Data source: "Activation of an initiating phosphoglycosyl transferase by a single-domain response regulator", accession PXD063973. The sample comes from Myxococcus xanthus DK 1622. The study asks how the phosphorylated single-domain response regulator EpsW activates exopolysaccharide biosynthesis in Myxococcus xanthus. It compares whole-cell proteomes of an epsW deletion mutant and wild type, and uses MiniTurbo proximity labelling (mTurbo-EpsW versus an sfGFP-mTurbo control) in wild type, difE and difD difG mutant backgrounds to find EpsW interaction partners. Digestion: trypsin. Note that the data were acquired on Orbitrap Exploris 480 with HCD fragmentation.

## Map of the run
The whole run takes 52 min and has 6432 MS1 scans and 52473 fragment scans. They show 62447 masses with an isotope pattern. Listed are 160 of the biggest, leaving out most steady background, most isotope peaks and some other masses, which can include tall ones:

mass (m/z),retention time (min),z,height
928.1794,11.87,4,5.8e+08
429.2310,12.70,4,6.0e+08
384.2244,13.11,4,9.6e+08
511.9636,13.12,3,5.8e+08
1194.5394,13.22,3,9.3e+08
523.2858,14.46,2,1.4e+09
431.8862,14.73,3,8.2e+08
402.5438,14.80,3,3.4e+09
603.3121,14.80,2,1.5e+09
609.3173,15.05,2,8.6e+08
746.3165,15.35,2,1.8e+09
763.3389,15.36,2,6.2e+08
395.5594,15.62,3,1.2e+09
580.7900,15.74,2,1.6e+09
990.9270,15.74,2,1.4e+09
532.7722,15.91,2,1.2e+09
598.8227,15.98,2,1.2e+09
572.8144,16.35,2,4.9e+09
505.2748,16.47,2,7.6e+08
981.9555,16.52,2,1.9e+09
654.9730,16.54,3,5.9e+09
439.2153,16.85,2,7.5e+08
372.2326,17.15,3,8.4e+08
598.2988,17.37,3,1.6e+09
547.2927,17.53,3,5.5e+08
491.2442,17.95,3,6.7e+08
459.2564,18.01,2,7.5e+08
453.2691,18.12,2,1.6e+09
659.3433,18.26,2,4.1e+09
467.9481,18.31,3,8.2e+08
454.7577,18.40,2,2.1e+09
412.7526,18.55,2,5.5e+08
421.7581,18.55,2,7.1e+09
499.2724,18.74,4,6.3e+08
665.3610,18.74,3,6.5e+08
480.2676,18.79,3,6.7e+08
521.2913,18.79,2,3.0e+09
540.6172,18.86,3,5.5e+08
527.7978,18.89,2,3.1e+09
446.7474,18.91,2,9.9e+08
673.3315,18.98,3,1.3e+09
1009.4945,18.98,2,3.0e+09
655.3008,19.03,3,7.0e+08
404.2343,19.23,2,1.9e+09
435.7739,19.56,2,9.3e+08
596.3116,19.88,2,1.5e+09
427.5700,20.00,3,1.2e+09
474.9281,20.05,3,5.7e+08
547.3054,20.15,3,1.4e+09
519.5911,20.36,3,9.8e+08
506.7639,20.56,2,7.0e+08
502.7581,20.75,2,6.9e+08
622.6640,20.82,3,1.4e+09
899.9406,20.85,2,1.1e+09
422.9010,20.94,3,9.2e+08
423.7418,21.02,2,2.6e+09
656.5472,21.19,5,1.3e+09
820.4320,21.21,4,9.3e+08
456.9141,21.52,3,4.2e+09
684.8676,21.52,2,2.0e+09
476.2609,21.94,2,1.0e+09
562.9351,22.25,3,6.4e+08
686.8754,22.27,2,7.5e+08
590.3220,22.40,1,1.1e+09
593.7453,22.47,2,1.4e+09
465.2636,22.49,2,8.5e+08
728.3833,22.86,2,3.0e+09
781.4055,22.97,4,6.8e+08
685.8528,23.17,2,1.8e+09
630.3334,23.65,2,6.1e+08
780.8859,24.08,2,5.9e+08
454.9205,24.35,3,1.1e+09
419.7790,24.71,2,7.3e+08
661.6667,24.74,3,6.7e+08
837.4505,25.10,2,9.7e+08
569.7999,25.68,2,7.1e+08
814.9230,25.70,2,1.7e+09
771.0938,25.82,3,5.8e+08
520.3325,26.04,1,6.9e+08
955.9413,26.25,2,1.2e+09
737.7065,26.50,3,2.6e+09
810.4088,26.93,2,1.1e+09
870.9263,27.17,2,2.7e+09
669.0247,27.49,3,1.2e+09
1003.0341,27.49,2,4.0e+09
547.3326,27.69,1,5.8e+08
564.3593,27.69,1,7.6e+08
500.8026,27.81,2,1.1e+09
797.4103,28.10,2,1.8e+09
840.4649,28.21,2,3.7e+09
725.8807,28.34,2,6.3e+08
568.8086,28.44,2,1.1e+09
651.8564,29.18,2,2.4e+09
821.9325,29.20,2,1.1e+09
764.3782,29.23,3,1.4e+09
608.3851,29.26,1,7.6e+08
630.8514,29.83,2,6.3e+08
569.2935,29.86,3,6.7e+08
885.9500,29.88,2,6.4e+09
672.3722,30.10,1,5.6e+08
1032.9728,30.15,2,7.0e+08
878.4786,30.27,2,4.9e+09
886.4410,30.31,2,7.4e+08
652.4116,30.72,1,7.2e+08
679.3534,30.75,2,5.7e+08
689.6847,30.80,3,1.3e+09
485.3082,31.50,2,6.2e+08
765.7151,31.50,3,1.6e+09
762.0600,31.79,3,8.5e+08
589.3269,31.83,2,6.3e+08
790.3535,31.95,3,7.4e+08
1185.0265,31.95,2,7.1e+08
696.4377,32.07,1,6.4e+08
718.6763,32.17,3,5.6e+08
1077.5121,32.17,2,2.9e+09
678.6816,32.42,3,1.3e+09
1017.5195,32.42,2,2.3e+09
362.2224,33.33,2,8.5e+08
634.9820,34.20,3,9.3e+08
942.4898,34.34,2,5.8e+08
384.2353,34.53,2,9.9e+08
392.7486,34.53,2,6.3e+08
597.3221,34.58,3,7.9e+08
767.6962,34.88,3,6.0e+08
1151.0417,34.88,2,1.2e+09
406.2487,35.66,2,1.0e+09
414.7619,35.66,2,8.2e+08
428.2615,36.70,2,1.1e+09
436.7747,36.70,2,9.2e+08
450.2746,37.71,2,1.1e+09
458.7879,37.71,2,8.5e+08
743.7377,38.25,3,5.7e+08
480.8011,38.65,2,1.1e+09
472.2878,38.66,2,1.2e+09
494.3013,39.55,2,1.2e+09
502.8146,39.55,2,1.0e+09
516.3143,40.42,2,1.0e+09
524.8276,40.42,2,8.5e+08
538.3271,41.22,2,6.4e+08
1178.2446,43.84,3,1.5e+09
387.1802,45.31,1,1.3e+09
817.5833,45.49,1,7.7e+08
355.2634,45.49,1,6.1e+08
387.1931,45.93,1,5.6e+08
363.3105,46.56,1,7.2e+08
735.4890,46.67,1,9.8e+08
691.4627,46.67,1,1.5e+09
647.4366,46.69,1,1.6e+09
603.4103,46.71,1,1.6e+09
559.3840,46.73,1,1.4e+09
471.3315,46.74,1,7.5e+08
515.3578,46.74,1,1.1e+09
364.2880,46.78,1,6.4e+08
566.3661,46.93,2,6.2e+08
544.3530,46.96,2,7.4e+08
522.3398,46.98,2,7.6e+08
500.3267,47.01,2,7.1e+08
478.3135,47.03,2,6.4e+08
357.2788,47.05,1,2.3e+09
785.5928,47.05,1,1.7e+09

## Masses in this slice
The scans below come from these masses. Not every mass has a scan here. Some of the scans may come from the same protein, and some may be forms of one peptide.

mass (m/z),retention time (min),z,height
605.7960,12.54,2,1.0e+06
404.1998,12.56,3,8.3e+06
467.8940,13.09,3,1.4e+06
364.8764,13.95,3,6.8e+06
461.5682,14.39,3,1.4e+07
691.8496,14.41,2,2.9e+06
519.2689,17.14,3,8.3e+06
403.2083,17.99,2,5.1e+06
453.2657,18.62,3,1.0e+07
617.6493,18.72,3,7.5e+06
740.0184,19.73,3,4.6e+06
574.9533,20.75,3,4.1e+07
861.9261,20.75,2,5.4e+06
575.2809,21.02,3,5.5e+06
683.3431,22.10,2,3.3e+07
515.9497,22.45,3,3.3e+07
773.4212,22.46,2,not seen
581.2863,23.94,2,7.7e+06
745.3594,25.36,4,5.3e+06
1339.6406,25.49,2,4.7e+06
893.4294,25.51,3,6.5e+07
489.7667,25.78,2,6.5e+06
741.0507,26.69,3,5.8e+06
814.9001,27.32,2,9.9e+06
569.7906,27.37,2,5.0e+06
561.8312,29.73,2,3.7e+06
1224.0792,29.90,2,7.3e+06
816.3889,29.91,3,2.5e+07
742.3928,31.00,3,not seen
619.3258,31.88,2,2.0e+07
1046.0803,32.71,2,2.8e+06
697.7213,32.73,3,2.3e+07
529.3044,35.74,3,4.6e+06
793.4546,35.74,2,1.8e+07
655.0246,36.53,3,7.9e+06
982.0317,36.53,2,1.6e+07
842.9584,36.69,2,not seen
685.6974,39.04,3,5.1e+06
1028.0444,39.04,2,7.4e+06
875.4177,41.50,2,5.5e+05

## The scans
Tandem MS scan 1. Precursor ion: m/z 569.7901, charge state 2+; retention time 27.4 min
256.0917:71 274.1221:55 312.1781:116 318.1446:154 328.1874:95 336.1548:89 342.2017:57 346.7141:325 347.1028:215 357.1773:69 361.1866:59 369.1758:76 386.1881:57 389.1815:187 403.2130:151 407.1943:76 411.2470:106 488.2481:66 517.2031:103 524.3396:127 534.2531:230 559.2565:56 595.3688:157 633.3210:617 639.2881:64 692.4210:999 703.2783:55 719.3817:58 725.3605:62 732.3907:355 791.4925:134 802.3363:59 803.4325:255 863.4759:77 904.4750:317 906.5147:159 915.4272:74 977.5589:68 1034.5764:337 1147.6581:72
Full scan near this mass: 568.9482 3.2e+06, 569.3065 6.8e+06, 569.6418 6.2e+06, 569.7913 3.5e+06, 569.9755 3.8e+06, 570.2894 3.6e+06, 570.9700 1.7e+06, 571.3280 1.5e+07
Top candidate: SFTAVVMPMR, probability 99%
From: Beta sliding clamp (dnaN, Q1DFQ6)
Peak labels: 318.1446 b3-18; 336.1548 b3; 386.1881 y3-17; 389.1815 b4-18; 403.2130 y3; 407.1943 b4; 488.2481 b5-18; 534.2531 y4; 633.3210 y5; 732.3907 y6; 803.4325 y7; 904.4750 y8
Apparently also in the isolation window: LVDAC[+57.0215]LGADVPALVHR (3+, m/z 569.31): 312.1781 y2; 328.1874 b3; 411.2470 y3; 559.2565 b5; 595.3688 y5; 692.4210 y6; 791.4925 y7; 906.5147 y8; 915.4272 b9; 977.5589 y9; 1034.5764 y10; 1147.6581 y11

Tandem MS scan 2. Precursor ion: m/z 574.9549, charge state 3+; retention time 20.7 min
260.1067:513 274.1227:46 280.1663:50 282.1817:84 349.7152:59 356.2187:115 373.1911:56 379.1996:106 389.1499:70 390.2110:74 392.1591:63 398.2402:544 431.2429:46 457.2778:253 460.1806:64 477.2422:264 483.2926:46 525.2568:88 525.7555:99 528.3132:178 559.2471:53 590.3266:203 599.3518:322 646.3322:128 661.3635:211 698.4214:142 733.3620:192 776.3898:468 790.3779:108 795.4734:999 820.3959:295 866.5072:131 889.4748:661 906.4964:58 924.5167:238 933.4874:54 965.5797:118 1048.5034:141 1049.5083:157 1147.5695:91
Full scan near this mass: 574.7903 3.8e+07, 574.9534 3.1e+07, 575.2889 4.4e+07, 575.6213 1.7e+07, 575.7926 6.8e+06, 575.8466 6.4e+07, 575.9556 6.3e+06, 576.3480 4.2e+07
Top candidate: LANNYVDISSGSAHFK, probability 90%
From: Beta sliding clamp (dnaN, Q1DFQ6)
Peak labels: 431.2429 y3; 559.2471 b5-17; 646.3322 y6; 733.3620 y7; 790.3779 b7; 820.3959 y8; 933.4874 y9; 1048.5034 y10; 1147.5695 y11
Apparently also in the isolation window: VC[+57.0215]LDALSASGR (2+, m/z 574.79): 260.1067 b2; 373.1911 b3; 390.2110 y4; 477.2422 y5; 590.3266 y6; 661.3635 y7; 776.3898 y8; 889.4748 y9; 1049.5083 y10

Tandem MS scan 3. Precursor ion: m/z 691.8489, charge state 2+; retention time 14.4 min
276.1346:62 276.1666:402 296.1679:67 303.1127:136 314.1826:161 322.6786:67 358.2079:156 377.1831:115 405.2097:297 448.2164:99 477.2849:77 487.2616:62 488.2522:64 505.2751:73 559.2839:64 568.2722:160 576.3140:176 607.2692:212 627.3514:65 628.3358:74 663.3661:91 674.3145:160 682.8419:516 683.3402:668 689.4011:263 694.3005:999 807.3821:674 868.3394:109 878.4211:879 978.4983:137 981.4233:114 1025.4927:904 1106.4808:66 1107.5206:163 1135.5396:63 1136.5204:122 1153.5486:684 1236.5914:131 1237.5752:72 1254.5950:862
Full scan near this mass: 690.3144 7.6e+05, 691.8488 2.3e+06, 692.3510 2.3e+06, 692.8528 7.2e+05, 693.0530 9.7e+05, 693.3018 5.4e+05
Top candidate: KTQFAISSDETR, probability 99%
From: Beta sliding clamp (dnaN, Q1DFQ6)
Peak labels: 276.1346 int QF; 276.1666 y2; 358.2079 b3; 377.1831 int TQF; 405.2097 y3; 448.2164 int TQFA; 477.2849 a4; 487.2616 b4-18; 488.2522 b4-17; 505.2751 b4; 559.2839 b5-17; 568.2722 y10-18^2; 576.3140 b5; 607.2692 y5; 682.8419 precursor-18^2; 683.3402 precursor-17^2; 689.4011 b6; 694.3005 y6; 807.3821 y7; 878.4211 y8; 978.4983 b9; 1025.4927 y9; 1107.5206 b10; 1135.5396 y10-18; 1136.5204 y10-17; 1153.5486 y10; 1236.5914 y11-18; 1237.5752 y11-17; 1254.5950 y11

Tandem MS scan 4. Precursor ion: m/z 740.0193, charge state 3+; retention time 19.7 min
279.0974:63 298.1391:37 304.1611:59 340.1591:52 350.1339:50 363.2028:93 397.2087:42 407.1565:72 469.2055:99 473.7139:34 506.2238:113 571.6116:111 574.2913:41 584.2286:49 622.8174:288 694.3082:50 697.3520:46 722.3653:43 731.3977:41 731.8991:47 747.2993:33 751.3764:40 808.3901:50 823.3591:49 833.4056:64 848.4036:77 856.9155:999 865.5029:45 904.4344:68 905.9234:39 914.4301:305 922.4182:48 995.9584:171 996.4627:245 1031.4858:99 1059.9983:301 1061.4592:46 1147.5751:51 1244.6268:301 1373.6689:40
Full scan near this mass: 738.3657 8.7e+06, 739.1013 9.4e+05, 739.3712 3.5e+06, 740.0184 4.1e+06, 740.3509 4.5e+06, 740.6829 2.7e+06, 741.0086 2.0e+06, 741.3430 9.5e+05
Top candidate: VGAYDPNQEPPKVEFNEER, probability 99%
From: Small ribosomal subunit protein bS16 (rpsP, Q1D6I5)
Peak labels: 279.0974 int YD; 304.1611 y2; 340.1591 int PNQ; 350.1339 int AYD; 407.1565 int GAYD; 469.2055 int PNQE; 506.2238 b5; 574.2913 y9^2; 622.8174 y10^2; 808.3901 y13^2; 823.3591 y6; 848.4036 y14-17^2; 856.9155 y14^2; 905.9234 y15-17^2; 914.4301 y15^2; 922.4182 y7; 995.9584 y16^2; 996.4627 y16^2 13C; 1031.4858 y17^2; 1059.9983 y18^2; 1147.5751 y9; 1244.6268 y10; 1373.6689 y11

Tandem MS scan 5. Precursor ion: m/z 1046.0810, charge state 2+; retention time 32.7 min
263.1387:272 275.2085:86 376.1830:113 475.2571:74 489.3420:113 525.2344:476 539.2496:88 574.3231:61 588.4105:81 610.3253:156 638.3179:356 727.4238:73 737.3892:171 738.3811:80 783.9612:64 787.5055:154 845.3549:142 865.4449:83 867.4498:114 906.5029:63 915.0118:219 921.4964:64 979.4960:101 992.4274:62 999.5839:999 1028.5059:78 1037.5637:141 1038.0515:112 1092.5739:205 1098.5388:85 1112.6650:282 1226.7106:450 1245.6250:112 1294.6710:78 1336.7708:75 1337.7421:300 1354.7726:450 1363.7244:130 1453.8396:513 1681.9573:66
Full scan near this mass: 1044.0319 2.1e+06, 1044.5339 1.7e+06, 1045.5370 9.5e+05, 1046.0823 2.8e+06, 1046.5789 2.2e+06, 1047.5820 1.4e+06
Top candidate: YVFDIVQNLPDAQVTLKK, probability 99%
From: Beta sliding clamp (dnaN, Q1DFQ6)
Peak labels: 263.1387 b2; 275.2085 y2; 475.2571 int VFDI; 489.3420 y4; 525.2344 b4; 588.4105 y5; 610.3253 a5; 638.3179 b5; 727.4238 y13^2; 737.3892 b6; 783.9612 y14^2; 787.5055 y7; 865.4449 b7; 906.5029 y16-17^2; 915.0118 y16^2; 979.4960 b8; 999.5839 y9; 1037.5637 precursor-17^2; 1092.5739 b9; 1112.6650 y10; 1226.7106 y11; 1336.7708 y12-18; 1337.7421 y12-17; 1354.7726 y12; 1453.8396 y13; 1681.9573 y15

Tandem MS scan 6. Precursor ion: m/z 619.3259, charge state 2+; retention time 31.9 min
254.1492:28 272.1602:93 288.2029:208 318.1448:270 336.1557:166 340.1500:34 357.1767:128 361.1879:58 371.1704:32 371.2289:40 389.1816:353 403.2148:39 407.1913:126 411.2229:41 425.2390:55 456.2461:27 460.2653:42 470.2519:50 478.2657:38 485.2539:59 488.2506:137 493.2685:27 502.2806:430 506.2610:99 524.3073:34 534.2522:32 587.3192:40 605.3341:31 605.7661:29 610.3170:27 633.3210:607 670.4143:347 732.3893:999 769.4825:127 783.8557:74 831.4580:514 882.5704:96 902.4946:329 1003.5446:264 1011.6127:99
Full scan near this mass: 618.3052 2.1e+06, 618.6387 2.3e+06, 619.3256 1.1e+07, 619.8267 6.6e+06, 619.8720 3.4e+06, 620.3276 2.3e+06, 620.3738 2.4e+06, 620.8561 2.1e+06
Relative to scan 1, the neutral mass is about 99.07 Da heavier. The peaks in common include scan 1's b3 and b4. Moved by the same mass: that scan's y3 to 502.2806 (y4 here), y4 to 633.3210 (y5 here), y5 to 732.3893 (y6 here), y6 to 831.4580 (y7 here), y7 to 902.4946 (y8 here).
Top candidate: SFTAVVMPMRV, probability 99%
From: Beta sliding clamp (dnaN, Q1DFQ6)
Peak labels: 254.1492 int TAV-18; 272.1602 int TAV; 318.1448 b3-18; 336.1557 b3; 371.2289 int TAVV; 389.1816 b4-18; 407.1913 b4; 478.2657 a5; 485.2539 y4-17; 488.2506 b5-18; 493.2685 y9-18^2; 502.2806 y4; 506.2610 b5; 587.3192 b6-18; 605.3341 b6; 610.3170 precursor-18^2; 633.3210 y5; 732.3893 y6; 831.4580 y7; 902.4946 y8; 1003.5446 y9
Apparently also in the isolation window: LNELVPLAELK (2+, m/z 619.87): 357.1767 b3; 670.4143 y6; 769.4825 y7; 882.5704 y8; 1011.6127 y9

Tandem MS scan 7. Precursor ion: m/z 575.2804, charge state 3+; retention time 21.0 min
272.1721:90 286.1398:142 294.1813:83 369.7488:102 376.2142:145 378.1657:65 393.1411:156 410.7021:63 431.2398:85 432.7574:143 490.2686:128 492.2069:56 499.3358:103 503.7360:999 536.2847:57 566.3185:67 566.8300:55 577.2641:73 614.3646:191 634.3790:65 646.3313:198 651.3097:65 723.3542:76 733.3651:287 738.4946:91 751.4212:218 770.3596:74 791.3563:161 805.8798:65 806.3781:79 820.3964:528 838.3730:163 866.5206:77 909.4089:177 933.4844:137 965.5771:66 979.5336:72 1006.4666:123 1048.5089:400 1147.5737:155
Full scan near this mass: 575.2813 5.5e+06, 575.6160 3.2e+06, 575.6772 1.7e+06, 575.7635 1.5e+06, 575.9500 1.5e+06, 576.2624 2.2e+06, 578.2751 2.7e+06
Against scan 2, the neutral mass is about 0.98 Da heavier. The peaks in common include scan 2's y3, y6, y7, y8, y9, y10 and y11. Shifted by that mass: scan 2's b7 to 791.3563.
Top candidate: LAN[+0.9840]NYVDISSGSAHFK, probability 60% or LANN[+0.9840]YVDISSGSAHFK, probability 40%
The site of the modification is ambiguous.
From: Beta sliding clamp (dnaN, Q1DFQ6)
Peak labels (top candidate): 294.1813 y2; 378.1657 int YVD; 393.1411 int N[+0.9840]NY; 410.7021 y8^2; 431.2398 y3; 492.2069 int N[+0.9840]NYV; 577.2641 b5; 646.3313 y6; 733.3651 y7; 770.3596 y14^2; 791.3563 b7; 805.8798 y15^2; 806.3781 y15^2 13C; 820.3964 y8; 933.4844 y9; 1048.5089 y10; 1147.5737 y11

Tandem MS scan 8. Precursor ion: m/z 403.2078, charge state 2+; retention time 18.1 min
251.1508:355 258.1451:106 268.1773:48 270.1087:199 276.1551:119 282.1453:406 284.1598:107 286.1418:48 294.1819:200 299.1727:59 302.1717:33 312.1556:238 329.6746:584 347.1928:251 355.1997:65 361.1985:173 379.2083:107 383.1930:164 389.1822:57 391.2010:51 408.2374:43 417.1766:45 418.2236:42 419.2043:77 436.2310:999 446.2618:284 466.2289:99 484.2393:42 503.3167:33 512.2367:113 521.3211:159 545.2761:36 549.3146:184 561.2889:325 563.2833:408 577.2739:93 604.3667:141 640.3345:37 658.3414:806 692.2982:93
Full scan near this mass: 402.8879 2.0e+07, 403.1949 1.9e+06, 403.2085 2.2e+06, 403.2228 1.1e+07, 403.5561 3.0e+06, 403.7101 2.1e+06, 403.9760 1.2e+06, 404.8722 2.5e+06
Top candidate: ELPGDFK, probability 80%
From: Beta sliding clamp (dnaN, Q1DFQ6), if the peptide is right
Peak labels: 282.1453 y5^2; 294.1819 y2; 391.2010 y3-18; 466.2289 y4; 484.2393 a5; 512.2367 b5; 545.2761 y5-18; 563.2833 y5
Apparently also in the isolation window: HLQGLPDVAEK (3+, m/z 402.89): 251.1508 b2; 276.1551 y2; 347.1928 y3; 379.2083 b3; 436.2310 b4; 446.2618 y4; 549.3146 b5; 561.2889 y5; 658.3414 y6

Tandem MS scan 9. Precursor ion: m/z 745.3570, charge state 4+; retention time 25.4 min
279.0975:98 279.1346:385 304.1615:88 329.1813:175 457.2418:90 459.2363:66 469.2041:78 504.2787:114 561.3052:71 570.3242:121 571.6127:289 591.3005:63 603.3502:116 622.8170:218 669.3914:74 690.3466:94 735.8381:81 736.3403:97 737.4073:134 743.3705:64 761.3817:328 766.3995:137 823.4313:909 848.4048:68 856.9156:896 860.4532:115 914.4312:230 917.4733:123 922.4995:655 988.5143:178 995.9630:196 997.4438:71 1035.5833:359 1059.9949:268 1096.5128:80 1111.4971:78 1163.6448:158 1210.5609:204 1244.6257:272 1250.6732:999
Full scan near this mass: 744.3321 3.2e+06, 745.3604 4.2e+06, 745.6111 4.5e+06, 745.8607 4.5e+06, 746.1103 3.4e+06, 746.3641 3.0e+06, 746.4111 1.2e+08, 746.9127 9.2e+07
Relative to scan 4, the neutral mass is about 760.36 Da heavier. Shared peaks include that scan's y2, y10, y10^2, y14^2, y15^2, y16^2 and y18^2.
Top candidate: DGKFIEAVGAYDPNQEPPKVEFNEER, probability 90%
From: Small ribosomal subunit protein bS16 (rpsP, Q1D6I5)
Peak labels: 279.0975 int YD; 304.1615 y2; 459.2363 b9^2; 469.2041 int PNQE; 504.2787 int KVEF; 561.3052 b5; 571.6127 y14^3; 622.8170 y10^2; 690.3466 b6; 743.3705 b7-18; 761.3817 b7; 848.4048 y14-17^2; 856.9156 y14^2; 860.4532 b8; 914.4312 y15^2; 917.4733 b9; 988.5143 b10; 995.9630 y16^2; 1059.9949 y18^2; 1244.6257 y10

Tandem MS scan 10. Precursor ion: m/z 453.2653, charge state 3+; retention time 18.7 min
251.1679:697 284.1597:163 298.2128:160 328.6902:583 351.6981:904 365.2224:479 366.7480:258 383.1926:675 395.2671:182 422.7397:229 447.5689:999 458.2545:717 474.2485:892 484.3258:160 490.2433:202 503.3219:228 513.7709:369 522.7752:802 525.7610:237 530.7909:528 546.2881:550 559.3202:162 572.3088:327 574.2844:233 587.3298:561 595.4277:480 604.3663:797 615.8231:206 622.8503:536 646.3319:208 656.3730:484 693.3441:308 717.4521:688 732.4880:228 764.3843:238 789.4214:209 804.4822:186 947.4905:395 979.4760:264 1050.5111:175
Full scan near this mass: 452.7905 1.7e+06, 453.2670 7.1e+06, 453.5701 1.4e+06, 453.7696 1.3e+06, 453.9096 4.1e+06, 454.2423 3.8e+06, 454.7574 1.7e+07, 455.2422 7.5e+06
Top candidate: IALLSADKSNAVR, probability 90%
From: Beta sliding clamp (dnaN, Q1DFQ6)
Peak labels: 298.2128 b3; 474.2485 y9^2; 530.7909 y10^2; 587.3298 y11^2; 622.8503 y12^2; 789.4214 y7; 947.4905 y9
Apparently also in the isolation window: TSLTAAITK (2+, m/z 453.27): 503.3219 y5; 604.3663 y6; 717.4521 y7; 804.4822 y8

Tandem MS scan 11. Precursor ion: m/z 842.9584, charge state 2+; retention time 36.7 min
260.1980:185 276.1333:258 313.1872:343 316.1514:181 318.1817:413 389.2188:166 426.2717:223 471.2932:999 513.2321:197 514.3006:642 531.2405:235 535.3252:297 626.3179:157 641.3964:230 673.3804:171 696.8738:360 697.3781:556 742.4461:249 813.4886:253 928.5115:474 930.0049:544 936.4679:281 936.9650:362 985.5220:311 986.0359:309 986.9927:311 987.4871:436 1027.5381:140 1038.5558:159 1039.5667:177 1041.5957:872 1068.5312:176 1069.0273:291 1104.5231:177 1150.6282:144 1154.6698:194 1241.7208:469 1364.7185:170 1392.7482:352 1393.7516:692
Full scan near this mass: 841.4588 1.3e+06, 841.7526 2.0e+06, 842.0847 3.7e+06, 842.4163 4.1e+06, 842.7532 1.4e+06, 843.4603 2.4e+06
Top candidate: SDIQSILDATGLPNLK, probability 99%
From: WGR domain protein (MXAN_2891, Q1D8C1)
Peak labels: 260.1980 y2; 316.1514 b3; 471.2932 y4; 513.2321 b5-18; 531.2405 b5; 626.3179 b6-18; 641.3964 y6; 742.4461 y7; 813.4886 y8; 928.5115 y9; 1041.5957 y10; 1154.6698 y11; 1241.7208 y12

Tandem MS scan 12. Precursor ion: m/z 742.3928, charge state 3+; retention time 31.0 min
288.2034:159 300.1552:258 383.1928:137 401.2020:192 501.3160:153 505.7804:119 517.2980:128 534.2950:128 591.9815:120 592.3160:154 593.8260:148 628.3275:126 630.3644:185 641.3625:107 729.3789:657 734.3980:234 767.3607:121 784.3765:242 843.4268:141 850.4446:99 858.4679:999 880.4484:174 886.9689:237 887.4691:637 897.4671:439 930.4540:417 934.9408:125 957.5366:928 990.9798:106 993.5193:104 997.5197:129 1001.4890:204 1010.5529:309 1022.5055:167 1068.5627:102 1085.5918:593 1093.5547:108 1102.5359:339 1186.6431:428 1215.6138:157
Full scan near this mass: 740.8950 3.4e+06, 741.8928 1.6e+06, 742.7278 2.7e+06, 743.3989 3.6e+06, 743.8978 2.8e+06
Top candidate: IGLEENQLIITASNPDLGEAK, probability 90%
From: Beta sliding clamp (dnaN, Q1DFQ6)
Peak labels: 300.1552 int GLE; 383.1928 int PDLG; 517.2980 y5; 729.3789 y7; 767.3607 b7-17; 784.3765 b7; 843.4268 y8; 880.4484 b8-17; 897.4671 b8; 930.4540 y9; 993.5193 b9-17; 1001.4890 y10; 1010.5529 b9; 1102.5359 y11; 1215.6138 y12

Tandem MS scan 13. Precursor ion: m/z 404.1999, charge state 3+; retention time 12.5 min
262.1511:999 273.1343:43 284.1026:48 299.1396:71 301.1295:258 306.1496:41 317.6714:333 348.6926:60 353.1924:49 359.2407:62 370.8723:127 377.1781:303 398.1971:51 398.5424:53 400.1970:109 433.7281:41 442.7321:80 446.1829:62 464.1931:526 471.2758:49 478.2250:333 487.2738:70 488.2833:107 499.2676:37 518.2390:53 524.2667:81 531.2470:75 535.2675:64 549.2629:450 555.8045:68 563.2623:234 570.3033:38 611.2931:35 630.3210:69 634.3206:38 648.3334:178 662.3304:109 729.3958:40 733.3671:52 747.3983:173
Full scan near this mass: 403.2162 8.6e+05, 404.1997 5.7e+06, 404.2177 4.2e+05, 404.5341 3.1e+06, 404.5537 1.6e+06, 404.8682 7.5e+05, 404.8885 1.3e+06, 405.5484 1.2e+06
Top candidate: YYHVVATDSR, probability 99%
From: Small ribosomal subunit protein bS16 (rpsP, Q1D6I5)
Peak labels: 262.1511 y2; 273.1343 int YH-28; 299.1396 a2; 301.1295 int YH; 377.1781 y3; 398.1971 precursor-18^3; 400.1970 int YHV; 433.7281 y8-18^2; 442.7321 y8^2; 446.1829 b3-18; 464.1931 b3; 478.2250 y4; 499.2676 int YHVV; 524.2667 y9^2; 531.2470 y5-18; 535.2675 a4; 549.2629 y5; 563.2623 b4; 630.3210 y6-18; 648.3334 y6; 662.3304 b5; 729.3958 y7-18; 733.3671 b6; 747.3983 y7

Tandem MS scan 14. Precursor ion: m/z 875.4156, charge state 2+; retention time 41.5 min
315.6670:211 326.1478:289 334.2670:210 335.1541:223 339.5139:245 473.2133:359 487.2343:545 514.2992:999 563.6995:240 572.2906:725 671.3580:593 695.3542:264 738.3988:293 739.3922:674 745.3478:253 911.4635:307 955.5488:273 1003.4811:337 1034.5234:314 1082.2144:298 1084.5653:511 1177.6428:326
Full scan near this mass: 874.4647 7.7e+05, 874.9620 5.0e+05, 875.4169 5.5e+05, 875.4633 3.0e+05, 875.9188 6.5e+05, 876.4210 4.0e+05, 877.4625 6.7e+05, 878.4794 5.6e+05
Top candidate: ALC[+57.0215]QVVVQWMEATSQ, probability 90%
From: YdhG-like domain-containing protein (MXAN_1652, Q1DBR9)
Peak labels: 335.1541 y3; 473.2133 b4; 487.2343 int C[+57.0215]QVV; 572.2906 b5; 671.3580 b6; 1084.5653 b9

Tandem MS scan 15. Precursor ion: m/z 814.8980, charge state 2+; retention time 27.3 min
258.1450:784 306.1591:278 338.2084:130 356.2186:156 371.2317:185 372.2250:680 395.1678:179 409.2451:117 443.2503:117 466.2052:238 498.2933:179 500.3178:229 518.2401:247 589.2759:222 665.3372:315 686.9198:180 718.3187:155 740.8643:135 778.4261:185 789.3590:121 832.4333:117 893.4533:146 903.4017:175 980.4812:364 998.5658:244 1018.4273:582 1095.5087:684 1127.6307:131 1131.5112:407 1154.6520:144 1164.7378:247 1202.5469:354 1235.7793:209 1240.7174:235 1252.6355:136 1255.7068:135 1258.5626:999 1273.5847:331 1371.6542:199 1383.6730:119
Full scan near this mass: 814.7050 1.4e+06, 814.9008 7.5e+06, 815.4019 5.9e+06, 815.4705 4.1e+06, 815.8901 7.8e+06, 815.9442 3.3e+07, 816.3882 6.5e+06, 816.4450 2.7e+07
Top candidate: ELLAAIDNAEAPDMR, probability 99%
From: Conserved domain protein (MXAN_2761, Q1D8P5)
Peak labels: 306.1591 y2; 338.2084 b3-18; 356.2186 b3; 409.2451 b4-18; 498.2933 b5; 518.2401 y4; 589.2759 y5; 718.3187 y6; 789.3590 y7; 903.4017 y8; 1018.4273 y9; 1131.5112 y10; 1202.5469 y11; 1273.5847 y12

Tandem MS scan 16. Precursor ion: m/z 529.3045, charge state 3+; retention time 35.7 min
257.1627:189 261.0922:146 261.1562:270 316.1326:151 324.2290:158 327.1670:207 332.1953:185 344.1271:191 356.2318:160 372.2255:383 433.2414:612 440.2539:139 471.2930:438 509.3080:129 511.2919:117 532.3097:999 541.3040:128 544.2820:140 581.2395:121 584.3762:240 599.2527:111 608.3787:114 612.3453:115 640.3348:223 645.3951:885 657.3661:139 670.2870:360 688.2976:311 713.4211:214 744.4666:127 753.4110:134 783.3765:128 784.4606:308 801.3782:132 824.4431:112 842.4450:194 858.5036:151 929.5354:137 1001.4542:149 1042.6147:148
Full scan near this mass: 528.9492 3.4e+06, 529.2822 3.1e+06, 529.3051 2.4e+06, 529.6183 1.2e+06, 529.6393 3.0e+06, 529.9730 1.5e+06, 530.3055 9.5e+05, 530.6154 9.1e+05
Top candidate: TTMPILANVLVTANK, probability 99%
From: Beta sliding clamp (dnaN, Q1DFQ6)
Peak labels: 261.1562 y2; 316.1326 b3-18; 324.2290 int PIL; 332.1953 y3; 433.2414 y4; 509.3080 int PILAN; 532.3097 y5; 544.2820 b5; 608.3787 int PILANV; 645.3951 y6; 657.3661 b6; 744.4666 y7; 824.4431 b8-18; 842.4450 b8; 858.5036 y8; 929.5354 y9

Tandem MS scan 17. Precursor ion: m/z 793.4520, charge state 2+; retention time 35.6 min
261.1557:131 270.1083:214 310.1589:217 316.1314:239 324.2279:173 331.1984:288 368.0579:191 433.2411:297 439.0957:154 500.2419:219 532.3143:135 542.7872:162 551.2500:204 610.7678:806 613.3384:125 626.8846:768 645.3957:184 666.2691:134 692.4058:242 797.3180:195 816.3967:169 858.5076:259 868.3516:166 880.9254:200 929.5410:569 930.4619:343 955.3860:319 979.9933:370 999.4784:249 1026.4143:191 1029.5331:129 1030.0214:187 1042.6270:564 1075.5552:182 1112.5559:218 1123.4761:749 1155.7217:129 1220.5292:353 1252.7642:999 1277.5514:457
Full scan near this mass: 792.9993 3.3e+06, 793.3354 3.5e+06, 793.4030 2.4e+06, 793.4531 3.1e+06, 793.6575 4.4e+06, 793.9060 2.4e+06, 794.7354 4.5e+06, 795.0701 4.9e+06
Same neutral mass as scan 16, in a different charge state and at about the same time. The peaks in common include scan 16's y2, y4, y5, y6, y8 and y9.
Top candidate: TTMPILANVLVTANK, probability 99%
From: Beta sliding clamp (dnaN, Q1DFQ6)
Peak labels: 261.1557 y2; 316.1314 b3-18; 324.2279 int PIL; 433.2411 y4; 532.3143 y5; 626.8846 y12^2; 645.3957 y6; 692.4058 y13^2; 858.5076 y8; 929.5410 y9; 1042.6270 y10; 1155.7217 y11; 1252.7642 y12

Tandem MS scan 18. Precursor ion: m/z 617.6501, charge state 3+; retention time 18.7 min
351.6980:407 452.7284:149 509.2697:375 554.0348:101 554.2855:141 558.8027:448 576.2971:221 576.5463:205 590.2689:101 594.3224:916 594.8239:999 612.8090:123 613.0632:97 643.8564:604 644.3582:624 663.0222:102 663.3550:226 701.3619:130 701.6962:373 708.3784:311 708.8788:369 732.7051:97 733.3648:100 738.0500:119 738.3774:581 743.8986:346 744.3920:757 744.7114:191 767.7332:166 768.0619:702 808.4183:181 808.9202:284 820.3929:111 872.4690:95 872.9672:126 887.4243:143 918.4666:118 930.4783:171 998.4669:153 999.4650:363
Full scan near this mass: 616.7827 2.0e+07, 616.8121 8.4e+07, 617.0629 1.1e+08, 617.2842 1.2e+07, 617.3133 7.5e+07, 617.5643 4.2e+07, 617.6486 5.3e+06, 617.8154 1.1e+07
Against scan 2, this peptide measures about 128.09 Da heavier. Shared peaks include scan 2's y7 and y8. Shifted by that mass: that scan's b7 to 918.4666 (b8 here).
Top candidate: KLANNYVDISSGSAHFK, probability 60%
From: Beta sliding clamp (dnaN, Q1DFQ6), if the peptide is right
Peak labels: 733.3648 y7; 820.3929 y8; 918.4666 b8

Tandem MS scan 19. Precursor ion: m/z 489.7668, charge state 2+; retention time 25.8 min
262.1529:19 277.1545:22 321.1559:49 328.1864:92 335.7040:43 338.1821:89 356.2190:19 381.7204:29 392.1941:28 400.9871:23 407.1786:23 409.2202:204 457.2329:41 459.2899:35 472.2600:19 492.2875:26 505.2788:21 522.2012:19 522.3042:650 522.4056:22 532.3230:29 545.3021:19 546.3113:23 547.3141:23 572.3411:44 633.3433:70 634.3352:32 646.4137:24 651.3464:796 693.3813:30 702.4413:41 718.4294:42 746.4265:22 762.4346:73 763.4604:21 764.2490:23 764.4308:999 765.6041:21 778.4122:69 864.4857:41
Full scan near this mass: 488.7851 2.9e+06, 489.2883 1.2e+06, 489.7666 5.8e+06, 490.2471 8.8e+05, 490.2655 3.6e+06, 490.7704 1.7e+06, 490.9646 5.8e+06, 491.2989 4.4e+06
Top candidate: DVLELAYR, probability 99%
From: Beta sliding clamp (dnaN, Q1DFQ6)
Peak labels: 321.1559 y2-17; 328.1864 b3; 338.1821 y2; 356.2190 int LEL; 392.1941 y3-17; 409.2202 y3; 457.2329 b4; 505.2788 y4-17; 522.3042 y4; 651.3464 y5; 746.4265 y6-18; 764.4308 y6

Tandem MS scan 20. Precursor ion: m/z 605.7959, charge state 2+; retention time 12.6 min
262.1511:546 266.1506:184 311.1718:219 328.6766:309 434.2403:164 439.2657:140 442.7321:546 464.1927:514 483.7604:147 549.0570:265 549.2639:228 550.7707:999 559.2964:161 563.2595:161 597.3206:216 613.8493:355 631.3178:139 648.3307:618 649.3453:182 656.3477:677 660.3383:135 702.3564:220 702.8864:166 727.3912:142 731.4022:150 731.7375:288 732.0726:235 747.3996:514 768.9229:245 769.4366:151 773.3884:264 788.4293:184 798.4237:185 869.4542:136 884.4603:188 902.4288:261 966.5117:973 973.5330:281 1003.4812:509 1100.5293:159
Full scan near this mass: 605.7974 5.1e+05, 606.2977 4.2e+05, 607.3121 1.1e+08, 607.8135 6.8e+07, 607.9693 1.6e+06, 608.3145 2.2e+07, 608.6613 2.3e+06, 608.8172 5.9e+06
The same neutral mass as scan 13, at another charge and at about the same time. Recurring here: that scan's b3, b4, y2, y5, y6, y7 and y8^2.
Top candidate: YYHVVATDSR, probability 99%
From: Small ribosomal subunit protein bS16 (rpsP, Q1D6I5)
Peak labels: 262.1511 y2; 442.7321 y8^2; 464.1927 b3; 549.2639 y5; 563.2595 b4; 648.3307 y6; 747.3996 y7; 884.4603 y8

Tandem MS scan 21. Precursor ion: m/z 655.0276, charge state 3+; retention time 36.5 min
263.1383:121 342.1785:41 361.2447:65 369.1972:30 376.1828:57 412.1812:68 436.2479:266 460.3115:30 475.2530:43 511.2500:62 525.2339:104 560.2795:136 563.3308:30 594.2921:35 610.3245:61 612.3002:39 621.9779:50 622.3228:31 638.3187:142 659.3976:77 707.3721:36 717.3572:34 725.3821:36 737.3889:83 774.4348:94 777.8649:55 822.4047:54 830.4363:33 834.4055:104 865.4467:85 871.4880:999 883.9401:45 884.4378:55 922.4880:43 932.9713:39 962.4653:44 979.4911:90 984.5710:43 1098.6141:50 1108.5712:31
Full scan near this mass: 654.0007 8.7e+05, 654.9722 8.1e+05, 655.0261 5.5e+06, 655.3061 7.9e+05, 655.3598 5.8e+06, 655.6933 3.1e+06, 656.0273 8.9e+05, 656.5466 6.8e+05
Relative to scan 5, this peptide measures about 128.09 Da lighter. The peaks in common include that scan's b2, b4, b5, b6, b7 and b8. Moved by the same mass: that scan's y9 to 871.4880 (y8 here), y10 to 984.5710 (y9 here), y11 to 1098.6141 (y10 here).
Top candidate: YVFDIVQNLPDAQVTLK, probability 90%
From: Beta sliding clamp (dnaN, Q1DFQ6)
Peak labels: 263.1383 b2; 342.1785 int VQN; 361.2447 y3; 412.1812 int PDAQ; 436.2479 y8^2; 460.3115 y4; 475.2530 int VFDI; 511.2500 int PDAQV; 525.2339 b4; 610.3245 a5; 612.3002 int PDAQVT; 638.3187 b5; 737.3889 b6; 774.4348 y7; 865.4467 b7; 871.4880 y8; 962.4653 b8-17; 979.4911 b8; 984.5710 y9; 1098.6141 y10

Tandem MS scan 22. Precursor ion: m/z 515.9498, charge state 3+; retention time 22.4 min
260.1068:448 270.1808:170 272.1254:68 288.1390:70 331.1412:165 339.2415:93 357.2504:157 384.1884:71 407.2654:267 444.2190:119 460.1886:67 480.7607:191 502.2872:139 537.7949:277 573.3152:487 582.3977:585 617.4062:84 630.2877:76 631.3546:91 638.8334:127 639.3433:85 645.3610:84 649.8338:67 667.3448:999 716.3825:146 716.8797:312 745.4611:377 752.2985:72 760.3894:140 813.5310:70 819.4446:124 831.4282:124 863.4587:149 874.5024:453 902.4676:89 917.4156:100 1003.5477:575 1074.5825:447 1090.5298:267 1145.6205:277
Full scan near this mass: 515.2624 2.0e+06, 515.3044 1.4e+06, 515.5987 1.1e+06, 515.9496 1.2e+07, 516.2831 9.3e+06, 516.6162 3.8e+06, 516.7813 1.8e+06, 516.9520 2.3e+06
Top candidate: IVGMAAEEYPKLPK, probability 99%
From: Beta sliding clamp (dnaN, Q1DFQ6)
Peak labels: 260.1068 int GMA; 270.1808 b3; 272.1254 int AAE; 288.1390 int VGM; 331.1412 int GMAA; 339.2415 y3-18; 357.2504 y3; 537.7949 y9^2; 573.3152 y10^2; 582.3977 y5; 638.8334 y11^2; 667.3448 y12^2; 716.8797 y13^2; 745.4611 y6; 874.5024 y7; 1003.5477 y8; 1074.5825 y9; 1145.6205 y10

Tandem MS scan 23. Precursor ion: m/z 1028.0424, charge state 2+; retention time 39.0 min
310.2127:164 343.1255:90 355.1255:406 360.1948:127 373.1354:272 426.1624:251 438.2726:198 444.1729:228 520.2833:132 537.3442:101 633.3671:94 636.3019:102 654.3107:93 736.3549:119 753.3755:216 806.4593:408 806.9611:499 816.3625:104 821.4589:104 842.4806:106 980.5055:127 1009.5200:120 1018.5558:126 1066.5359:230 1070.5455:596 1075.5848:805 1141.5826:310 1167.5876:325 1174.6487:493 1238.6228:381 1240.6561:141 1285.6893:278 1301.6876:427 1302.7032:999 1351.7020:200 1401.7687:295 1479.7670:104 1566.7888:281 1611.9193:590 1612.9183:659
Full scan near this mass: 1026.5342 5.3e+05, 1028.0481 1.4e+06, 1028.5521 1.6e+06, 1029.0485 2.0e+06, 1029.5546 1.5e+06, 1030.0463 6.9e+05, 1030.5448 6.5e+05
Top candidate: EENAPLVQVGGNTLLEMIK, probability 99%
From: Beta sliding clamp (dnaN, Q1DFQ6)
Peak labels: 310.2127 int PLV; 355.1255 b3-18; 373.1354 b3; 426.1624 b4-18; 438.2726 int PLVQ; 444.1729 b4; 520.2833 y4; 633.3671 y5; 636.3019 b6-18; 654.3107 b6; 736.3549 b7-17; 753.3755 b7; 806.4593 y15^2; 806.9611 y15^2 13C; 980.5055 b9; 1018.5558 y9; 1075.5848 y10; 1174.6487 y11; 1285.6893 y12-17; 1302.7032 y12; 1401.7687 y13; 1611.9193 y15; 1612.9183 y15 13C

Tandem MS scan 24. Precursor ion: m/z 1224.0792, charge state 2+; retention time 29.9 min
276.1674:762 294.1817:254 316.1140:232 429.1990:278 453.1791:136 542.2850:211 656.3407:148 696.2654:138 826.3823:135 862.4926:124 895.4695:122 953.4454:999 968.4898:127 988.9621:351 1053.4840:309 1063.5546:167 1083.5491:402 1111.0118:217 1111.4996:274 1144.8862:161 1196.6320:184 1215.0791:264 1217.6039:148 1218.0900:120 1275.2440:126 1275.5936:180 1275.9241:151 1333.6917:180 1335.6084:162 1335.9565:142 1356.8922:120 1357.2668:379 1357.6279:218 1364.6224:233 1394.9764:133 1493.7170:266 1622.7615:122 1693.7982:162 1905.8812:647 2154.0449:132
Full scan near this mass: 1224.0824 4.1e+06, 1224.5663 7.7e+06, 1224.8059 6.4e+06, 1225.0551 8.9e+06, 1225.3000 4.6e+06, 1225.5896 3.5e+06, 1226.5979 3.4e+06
Top candidate: LLDEAPDAEC[+57.0215]HLGFAENSALFK, probability 99%
From: Beta sliding clamp (dnaN, Q1DFQ6)
Peak labels: 294.1817 y2; 316.1140 int DEA; 429.1990 int LDEA; 542.2850 b5; 953.4454 y17^2; 988.9621 y18^2; 1053.4840 y19^2; 1083.5491 y10; 1196.6320 y11; 1215.0791 precursor-18^2; 1333.6917 y12; 1364.6224 b12; 1493.7170 y13; 1622.7615 y14; 1693.7982 y15; 1905.8812 y17

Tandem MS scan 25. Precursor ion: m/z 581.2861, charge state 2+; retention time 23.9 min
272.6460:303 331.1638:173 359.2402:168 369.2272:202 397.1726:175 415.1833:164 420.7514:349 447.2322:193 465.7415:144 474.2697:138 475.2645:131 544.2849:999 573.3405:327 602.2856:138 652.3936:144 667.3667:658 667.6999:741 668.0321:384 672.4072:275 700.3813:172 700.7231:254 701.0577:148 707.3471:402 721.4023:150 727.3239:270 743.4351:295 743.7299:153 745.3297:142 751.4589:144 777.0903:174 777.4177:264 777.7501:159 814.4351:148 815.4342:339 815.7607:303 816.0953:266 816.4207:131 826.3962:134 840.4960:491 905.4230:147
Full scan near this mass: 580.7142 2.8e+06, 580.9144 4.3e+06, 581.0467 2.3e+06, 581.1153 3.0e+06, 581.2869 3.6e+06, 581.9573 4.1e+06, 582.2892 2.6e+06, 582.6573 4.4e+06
Top candidate: TGATPSETVADL, probability 60%
From: Small ribosomal subunit protein bS16 (rpsP, Q1D6I5), if the peptide is right
Peak labels: 331.1638 b4; 727.3239 b8-18; 745.3297 b8; 826.3962 b9-18

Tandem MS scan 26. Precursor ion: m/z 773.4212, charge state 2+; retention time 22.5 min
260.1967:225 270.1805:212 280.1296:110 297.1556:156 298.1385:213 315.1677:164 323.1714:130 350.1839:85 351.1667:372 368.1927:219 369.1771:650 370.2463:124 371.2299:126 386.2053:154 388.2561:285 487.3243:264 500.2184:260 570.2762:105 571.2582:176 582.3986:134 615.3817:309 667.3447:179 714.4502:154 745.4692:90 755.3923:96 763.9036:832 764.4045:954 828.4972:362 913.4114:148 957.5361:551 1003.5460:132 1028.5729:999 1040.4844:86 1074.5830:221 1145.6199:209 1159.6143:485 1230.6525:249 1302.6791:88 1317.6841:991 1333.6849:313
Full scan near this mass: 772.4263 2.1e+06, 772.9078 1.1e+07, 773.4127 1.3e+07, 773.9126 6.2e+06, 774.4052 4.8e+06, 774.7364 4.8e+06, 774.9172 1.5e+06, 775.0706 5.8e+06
Same neutral mass as scan 22, in a different charge state and at about the same time. Shared peaks include that scan's b3, y5, y6, y8, y9, y10 and y12^2.
Top candidate: IVGMAAEEYPKLPK, probability 99%
From: Beta sliding clamp (dnaN, Q1DFQ6)
Peak labels: 270.1805 b3; 582.3986 y5; 667.3447 y12^2; 745.4692 y6; 1003.5460 y8; 1074.5830 y9; 1145.6199 y10; 1302.6791 b12; 1333.6849 y12

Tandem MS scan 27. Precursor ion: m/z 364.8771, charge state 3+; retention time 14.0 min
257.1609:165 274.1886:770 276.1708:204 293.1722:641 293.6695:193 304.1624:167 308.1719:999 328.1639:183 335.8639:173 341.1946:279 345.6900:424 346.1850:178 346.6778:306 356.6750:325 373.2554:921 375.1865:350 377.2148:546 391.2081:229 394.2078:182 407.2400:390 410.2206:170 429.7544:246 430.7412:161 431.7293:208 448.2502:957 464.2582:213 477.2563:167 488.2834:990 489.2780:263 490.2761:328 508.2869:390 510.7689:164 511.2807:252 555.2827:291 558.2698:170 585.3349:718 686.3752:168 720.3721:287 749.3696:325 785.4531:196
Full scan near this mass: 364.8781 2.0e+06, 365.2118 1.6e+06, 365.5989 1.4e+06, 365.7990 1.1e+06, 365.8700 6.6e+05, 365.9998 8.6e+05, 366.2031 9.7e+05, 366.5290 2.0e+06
Top candidate: VAHVTPDVVR, probability 99%
From: Ribosomal RNA small subunit methyltransferase E (MXAN_1133, Q1DD80)
Peak labels: 257.1609 y2-17; 274.1886 y2; 293.1722 y5^2; 308.1719 b3; 373.2554 y3; 407.2400 b4; 410.2206 b8^2; 488.2834 y4; 490.2761 b5-18; 508.2869 b5; 585.3349 y5; 686.3752 y6; 720.3721 b7; 785.4531 y7

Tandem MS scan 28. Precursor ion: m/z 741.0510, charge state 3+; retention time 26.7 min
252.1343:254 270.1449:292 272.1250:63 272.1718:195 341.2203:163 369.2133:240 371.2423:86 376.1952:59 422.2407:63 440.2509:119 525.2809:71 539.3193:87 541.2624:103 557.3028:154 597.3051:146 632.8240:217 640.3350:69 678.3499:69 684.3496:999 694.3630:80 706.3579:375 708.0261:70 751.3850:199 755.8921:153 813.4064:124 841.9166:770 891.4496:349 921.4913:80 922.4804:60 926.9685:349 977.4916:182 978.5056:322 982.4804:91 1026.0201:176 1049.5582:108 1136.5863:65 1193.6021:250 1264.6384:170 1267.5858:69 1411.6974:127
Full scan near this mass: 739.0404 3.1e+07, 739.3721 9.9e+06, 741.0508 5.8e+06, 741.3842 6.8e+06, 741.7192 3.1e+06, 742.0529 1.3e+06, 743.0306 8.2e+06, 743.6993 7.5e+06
Top candidate: VAPTAVGDVFAGSAGGLGHGEVPR, probability 99%
From: Conserved domain protein (MXAN_2761, Q1D8P5)
Peak labels: 252.1343 int APT-18; 270.1449 int APT; 272.1250 int VGD; 272.1718 y2; 341.2203 a4; 369.2133 b4; 371.2423 y3; 376.1952 y7^2; 422.2407 b5-18; 440.2509 b5; 525.2809 y11^2; 539.3193 b6; 541.2624 int PTAVGD; 557.3028 y5; 597.3051 y13^2; 632.8240 y14^2; 684.3496 y22^3; 694.3630 y6; 706.3579 y15^2; 708.0261 y23^3; 751.3850 y7; 755.8921 y16^2; 813.4064 y17^2; 841.9166 y18^2; 891.4496 y19^2; 921.4913 y9; 926.9685 y20^2; 977.4916 y21^2; 978.5056 y10; 1026.0201 y22^2; 1049.5582 y11; 1136.5863 y12; 1193.6021 y13; 1264.6384 y14; 1411.6974 y15

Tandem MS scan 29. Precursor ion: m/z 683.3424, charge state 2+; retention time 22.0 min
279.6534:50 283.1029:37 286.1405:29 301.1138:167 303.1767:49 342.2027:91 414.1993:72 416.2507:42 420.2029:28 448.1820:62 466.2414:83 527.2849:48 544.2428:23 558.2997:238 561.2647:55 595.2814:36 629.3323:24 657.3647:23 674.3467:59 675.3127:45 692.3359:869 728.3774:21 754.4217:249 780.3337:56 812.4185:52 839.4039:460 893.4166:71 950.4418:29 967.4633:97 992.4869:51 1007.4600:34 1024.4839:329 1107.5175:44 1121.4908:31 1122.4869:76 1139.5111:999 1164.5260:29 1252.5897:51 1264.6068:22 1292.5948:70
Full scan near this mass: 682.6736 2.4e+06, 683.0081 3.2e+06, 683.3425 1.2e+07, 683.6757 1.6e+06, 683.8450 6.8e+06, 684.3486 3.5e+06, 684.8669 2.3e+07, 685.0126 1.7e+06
Top candidate: LIDGQFPEYQR, probability 99%
From: Beta sliding clamp (dnaN, Q1DFQ6)
Peak labels: 286.1405 int IDG; 301.1138 int DGQ; 303.1767 y2; 342.2027 b3; 414.1993 int IDGQ; 420.2029 y6^2; 448.1820 int DGQF; 466.2414 y3; 527.2849 b5; 595.2814 y4; 674.3467 b6; 675.3127 y5-17; 692.3359 y5; 839.4039 y6; 950.4418 y7-17; 967.4633 y7; 1007.4600 y8-17; 1024.4839 y8; 1121.4908 y9-18; 1122.4869 y9-17; 1139.5111 y9; 1252.5897 y10

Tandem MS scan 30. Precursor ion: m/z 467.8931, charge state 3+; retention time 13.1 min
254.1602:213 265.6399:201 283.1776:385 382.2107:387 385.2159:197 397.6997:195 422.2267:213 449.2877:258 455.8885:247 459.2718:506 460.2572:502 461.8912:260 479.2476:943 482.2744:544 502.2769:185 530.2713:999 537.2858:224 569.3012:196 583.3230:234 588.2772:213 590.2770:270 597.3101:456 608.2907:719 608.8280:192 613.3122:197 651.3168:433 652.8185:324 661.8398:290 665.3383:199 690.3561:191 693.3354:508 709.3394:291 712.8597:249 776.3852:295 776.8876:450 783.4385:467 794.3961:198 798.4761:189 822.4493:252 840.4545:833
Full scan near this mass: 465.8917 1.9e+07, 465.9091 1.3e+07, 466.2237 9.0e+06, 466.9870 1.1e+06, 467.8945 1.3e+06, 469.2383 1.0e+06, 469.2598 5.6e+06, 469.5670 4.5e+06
Top candidate: PRFEYTEGTSSK, probability 99%
From: WGR domain protein (MXAN_2891, Q1D8C1)
Peak labels: 254.1602 b2; 265.6399 b4^2; 397.6997 b6^2; 422.2267 y4; 461.8912 precursor-18^3; 479.2476 y5; 502.2769 a4; 530.2713 b4; 590.2770 y6-18; 608.2907 y6; 652.8185 y11^2; 665.3383 a5; 693.3354 b5; 709.3394 y7; 776.3852 b6-18; 794.3961 b6

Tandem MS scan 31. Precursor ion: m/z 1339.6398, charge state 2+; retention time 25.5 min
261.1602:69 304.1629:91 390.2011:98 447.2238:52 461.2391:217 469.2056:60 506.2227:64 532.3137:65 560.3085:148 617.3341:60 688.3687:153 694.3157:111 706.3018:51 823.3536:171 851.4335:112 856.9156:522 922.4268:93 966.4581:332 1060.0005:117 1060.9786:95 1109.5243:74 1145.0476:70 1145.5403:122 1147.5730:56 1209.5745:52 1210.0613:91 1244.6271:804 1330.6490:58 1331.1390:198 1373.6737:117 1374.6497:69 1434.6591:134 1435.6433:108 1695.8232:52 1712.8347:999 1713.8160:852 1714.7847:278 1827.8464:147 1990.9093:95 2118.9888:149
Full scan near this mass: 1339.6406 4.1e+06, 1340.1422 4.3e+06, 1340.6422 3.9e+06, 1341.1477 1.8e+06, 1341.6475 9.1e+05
Compared with scan 9, this peptide measures about 300.13 Da lighter. Shared peaks include that scan's y2, y10, y14^2 and y18^2. Moved by the same mass: that scan's b7 to 461.2391 (b4 here), b8 to 560.3085 (b5 here), b9 to 617.3341 (b6 here), b10 to 688.3687 (b7 here).
Top candidate: FIEAVGAYDPNQEPPKVEFNEER, probability 99%
From: Small ribosomal subunit protein bS16 (rpsP, Q1D6I5)
Peak labels: 261.1602 b2; 304.1629 y2; 390.2011 b3; 461.2391 b4; 469.2056 int PNQE; 532.3137 a5; 560.3085 b5; 617.3341 b6; 688.3687 b7; 694.3157 y5; 823.3536 y6; 851.4335 b8; 856.9156 y14^2; 922.4268 y7; 966.4581 b9; 1060.0005 y18^2; 1109.5243 y19^2; 1145.0476 y20^2; 1145.5403 y20^2 13C; 1147.5730 y9; 1209.5745 y21^2; 1244.6271 y10; 1330.6490 precursor-18^2; 1331.1390 precursor-17^2; 1373.6737 y11; 1434.6591 b13; 1695.8232 y14-17; 1712.8347 y14; 1827.8464 y15; 1990.9093 y16; 2118.9888 y18

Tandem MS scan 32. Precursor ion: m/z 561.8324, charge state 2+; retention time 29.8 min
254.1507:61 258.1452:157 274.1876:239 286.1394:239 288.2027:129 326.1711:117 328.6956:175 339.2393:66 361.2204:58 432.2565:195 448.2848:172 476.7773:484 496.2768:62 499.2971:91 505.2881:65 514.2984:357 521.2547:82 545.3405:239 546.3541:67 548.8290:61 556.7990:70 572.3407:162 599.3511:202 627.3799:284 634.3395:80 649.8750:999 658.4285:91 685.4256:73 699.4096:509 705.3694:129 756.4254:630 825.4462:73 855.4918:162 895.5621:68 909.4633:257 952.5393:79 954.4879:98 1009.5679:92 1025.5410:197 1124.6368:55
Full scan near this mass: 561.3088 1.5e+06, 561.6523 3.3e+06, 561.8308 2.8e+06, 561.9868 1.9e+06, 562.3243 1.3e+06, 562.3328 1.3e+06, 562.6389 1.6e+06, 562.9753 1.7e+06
Top candidate: LGPVELPELR, probability 90%
From: WGR domain protein (MXAN_2891, Q1D8C1)
Peak labels: 254.1507 int GPV; 288.2027 y2; 326.1711 int PVE; 476.7773 y8^2; 496.2768 b5; 505.2881 y9^2; 514.2984 y4; 627.3799 y5; 756.4254 y6; 855.4918 y7; 952.5393 y8; 1009.5679 y9
Apparently also in the isolation window: TLRPLDEEAILASVR (3+, m/z 561.65): 274.1876 y2; 361.2204 y3; 432.2565 y4; 545.3405 y5; 658.4285 y6; 825.4462 b7; 954.4879 b8

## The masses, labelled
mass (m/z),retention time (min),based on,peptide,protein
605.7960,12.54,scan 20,YYHVVATDSR,rpsP
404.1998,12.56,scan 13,YYHVVATDSR,rpsP
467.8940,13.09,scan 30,PRFEYTEGTSSK,WGR domain protein (Q1D8C1)
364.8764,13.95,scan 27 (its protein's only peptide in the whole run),VAHVTPDVVR,Ribosomal RNA small subunit methyltransferase E (Q1DD80) (rests on one peptide)
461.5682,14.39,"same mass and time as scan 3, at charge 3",KTQFAISSDETR,dnaN
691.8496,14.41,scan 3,KTQFAISSDETR,dnaN
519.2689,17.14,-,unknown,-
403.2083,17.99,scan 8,ELPGDFK (uncertain),"dnaN, if the peptide is right"
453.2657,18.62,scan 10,IALLSADKSNAVR,dnaN
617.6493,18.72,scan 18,KLANNYVDISSGSAHFK (uncertain),"dnaN, if the peptide is right"
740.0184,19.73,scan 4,VGAYDPNQEPPKVEFNEER,rpsP
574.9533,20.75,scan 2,LANNYVDISSGSAHFK,dnaN
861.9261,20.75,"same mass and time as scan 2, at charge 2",LANNYVDISSGSAHFK,dnaN
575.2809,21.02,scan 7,LAN[+0.9840]NYVDISSGSAHFK (site uncertain),dnaN
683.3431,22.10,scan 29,LIDGQFPEYQR,dnaN
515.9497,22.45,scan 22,IVGMAAEEYPKLPK,dnaN
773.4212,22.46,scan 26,IVGMAAEEYPKLPK,dnaN
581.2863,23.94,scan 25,TGATPSETVADL (uncertain),"rpsP, if the peptide is right"
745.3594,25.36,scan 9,DGKFIEAVGAYDPNQEPPKVEFNEER,rpsP
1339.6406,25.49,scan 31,FIEAVGAYDPNQEPPKVEFNEER,rpsP
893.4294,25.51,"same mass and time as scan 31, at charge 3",FIEAVGAYDPNQEPPKVEFNEER,rpsP
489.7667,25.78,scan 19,DVLELAYR,dnaN
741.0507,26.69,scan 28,VAPTAVGDVFAGSAGGLGHGEVPR,Conserved domain protein (Q1D8P5)
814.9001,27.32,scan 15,ELLAAIDNAEAPDMR,Conserved domain protein (Q1D8P5)
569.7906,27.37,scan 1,SFTAVVMPMR,dnaN
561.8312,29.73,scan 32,LGPVELPELR,WGR domain protein (Q1D8C1)
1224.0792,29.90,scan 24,LLDEAPDAEC[+57.0215]HLGFAENSALFK,dnaN
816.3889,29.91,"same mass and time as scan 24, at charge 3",LLDEAPDAEC[+57.0215]HLGFAENSALFK,dnaN
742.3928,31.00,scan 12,IGLEENQLIITASNPDLGEAK,dnaN
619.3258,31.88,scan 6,SFTAVVMPMRV,dnaN
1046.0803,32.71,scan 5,YVFDIVQNLPDAQVTLKK,dnaN
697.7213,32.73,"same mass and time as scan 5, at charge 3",YVFDIVQNLPDAQVTLKK,dnaN
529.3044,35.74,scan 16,TTMPILANVLVTANK,dnaN
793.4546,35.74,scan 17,TTMPILANVLVTANK,dnaN
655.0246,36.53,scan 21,YVFDIVQNLPDAQVTLK,dnaN
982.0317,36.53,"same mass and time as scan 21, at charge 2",YVFDIVQNLPDAQVTLK,dnaN
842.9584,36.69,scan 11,SDIQSILDATGLPNLK,WGR domain protein (Q1D8C1)
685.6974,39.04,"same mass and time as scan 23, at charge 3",EENAPLVQVGGNTLLEMIK,dnaN
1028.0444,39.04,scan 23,EENAPLVQVGGNTLLEMIK,dnaN
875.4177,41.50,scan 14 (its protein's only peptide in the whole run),ALC[+57.0215]QVVVQWMEATSQ,YdhG-like domain-containing protein (Q1DBR9) (rests on one peptide)

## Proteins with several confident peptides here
- Scans 1, 2, 3, 5, 6, 7, 10, 12, 16, 17, 19, 21, 22, 23, 24, 26 and 29: 14 peptides of Beta sliding clamp (dnaN, Q1DFQ6). These scans cover residues 25-39, 73-151, 207-228, 238-248, 272-313 and 358-368 of its 368 residues. Scans 8 and 18 may belong here too.
- Scans 4, 9, 13, 20 and 31: 4 peptides of Small ribosomal subunit protein bS16 (rpsP, Q1D6I5). These scans cover residues 17-26 and 30-55 of its 86 residues. Scan 25 may belong here too.
- Scans 11, 30 and 32: 3 peptides of WGR domain protein (MXAN_2891, Q1D8C1). These scans cover residues 2-13, 280-289 and 333-348 of its 449 residues.
- Scans 15 and 28: 2 peptides of Conserved domain protein (MXAN_2761, Q1D8P5). These scans cover residues 32-70 of its 118 residues.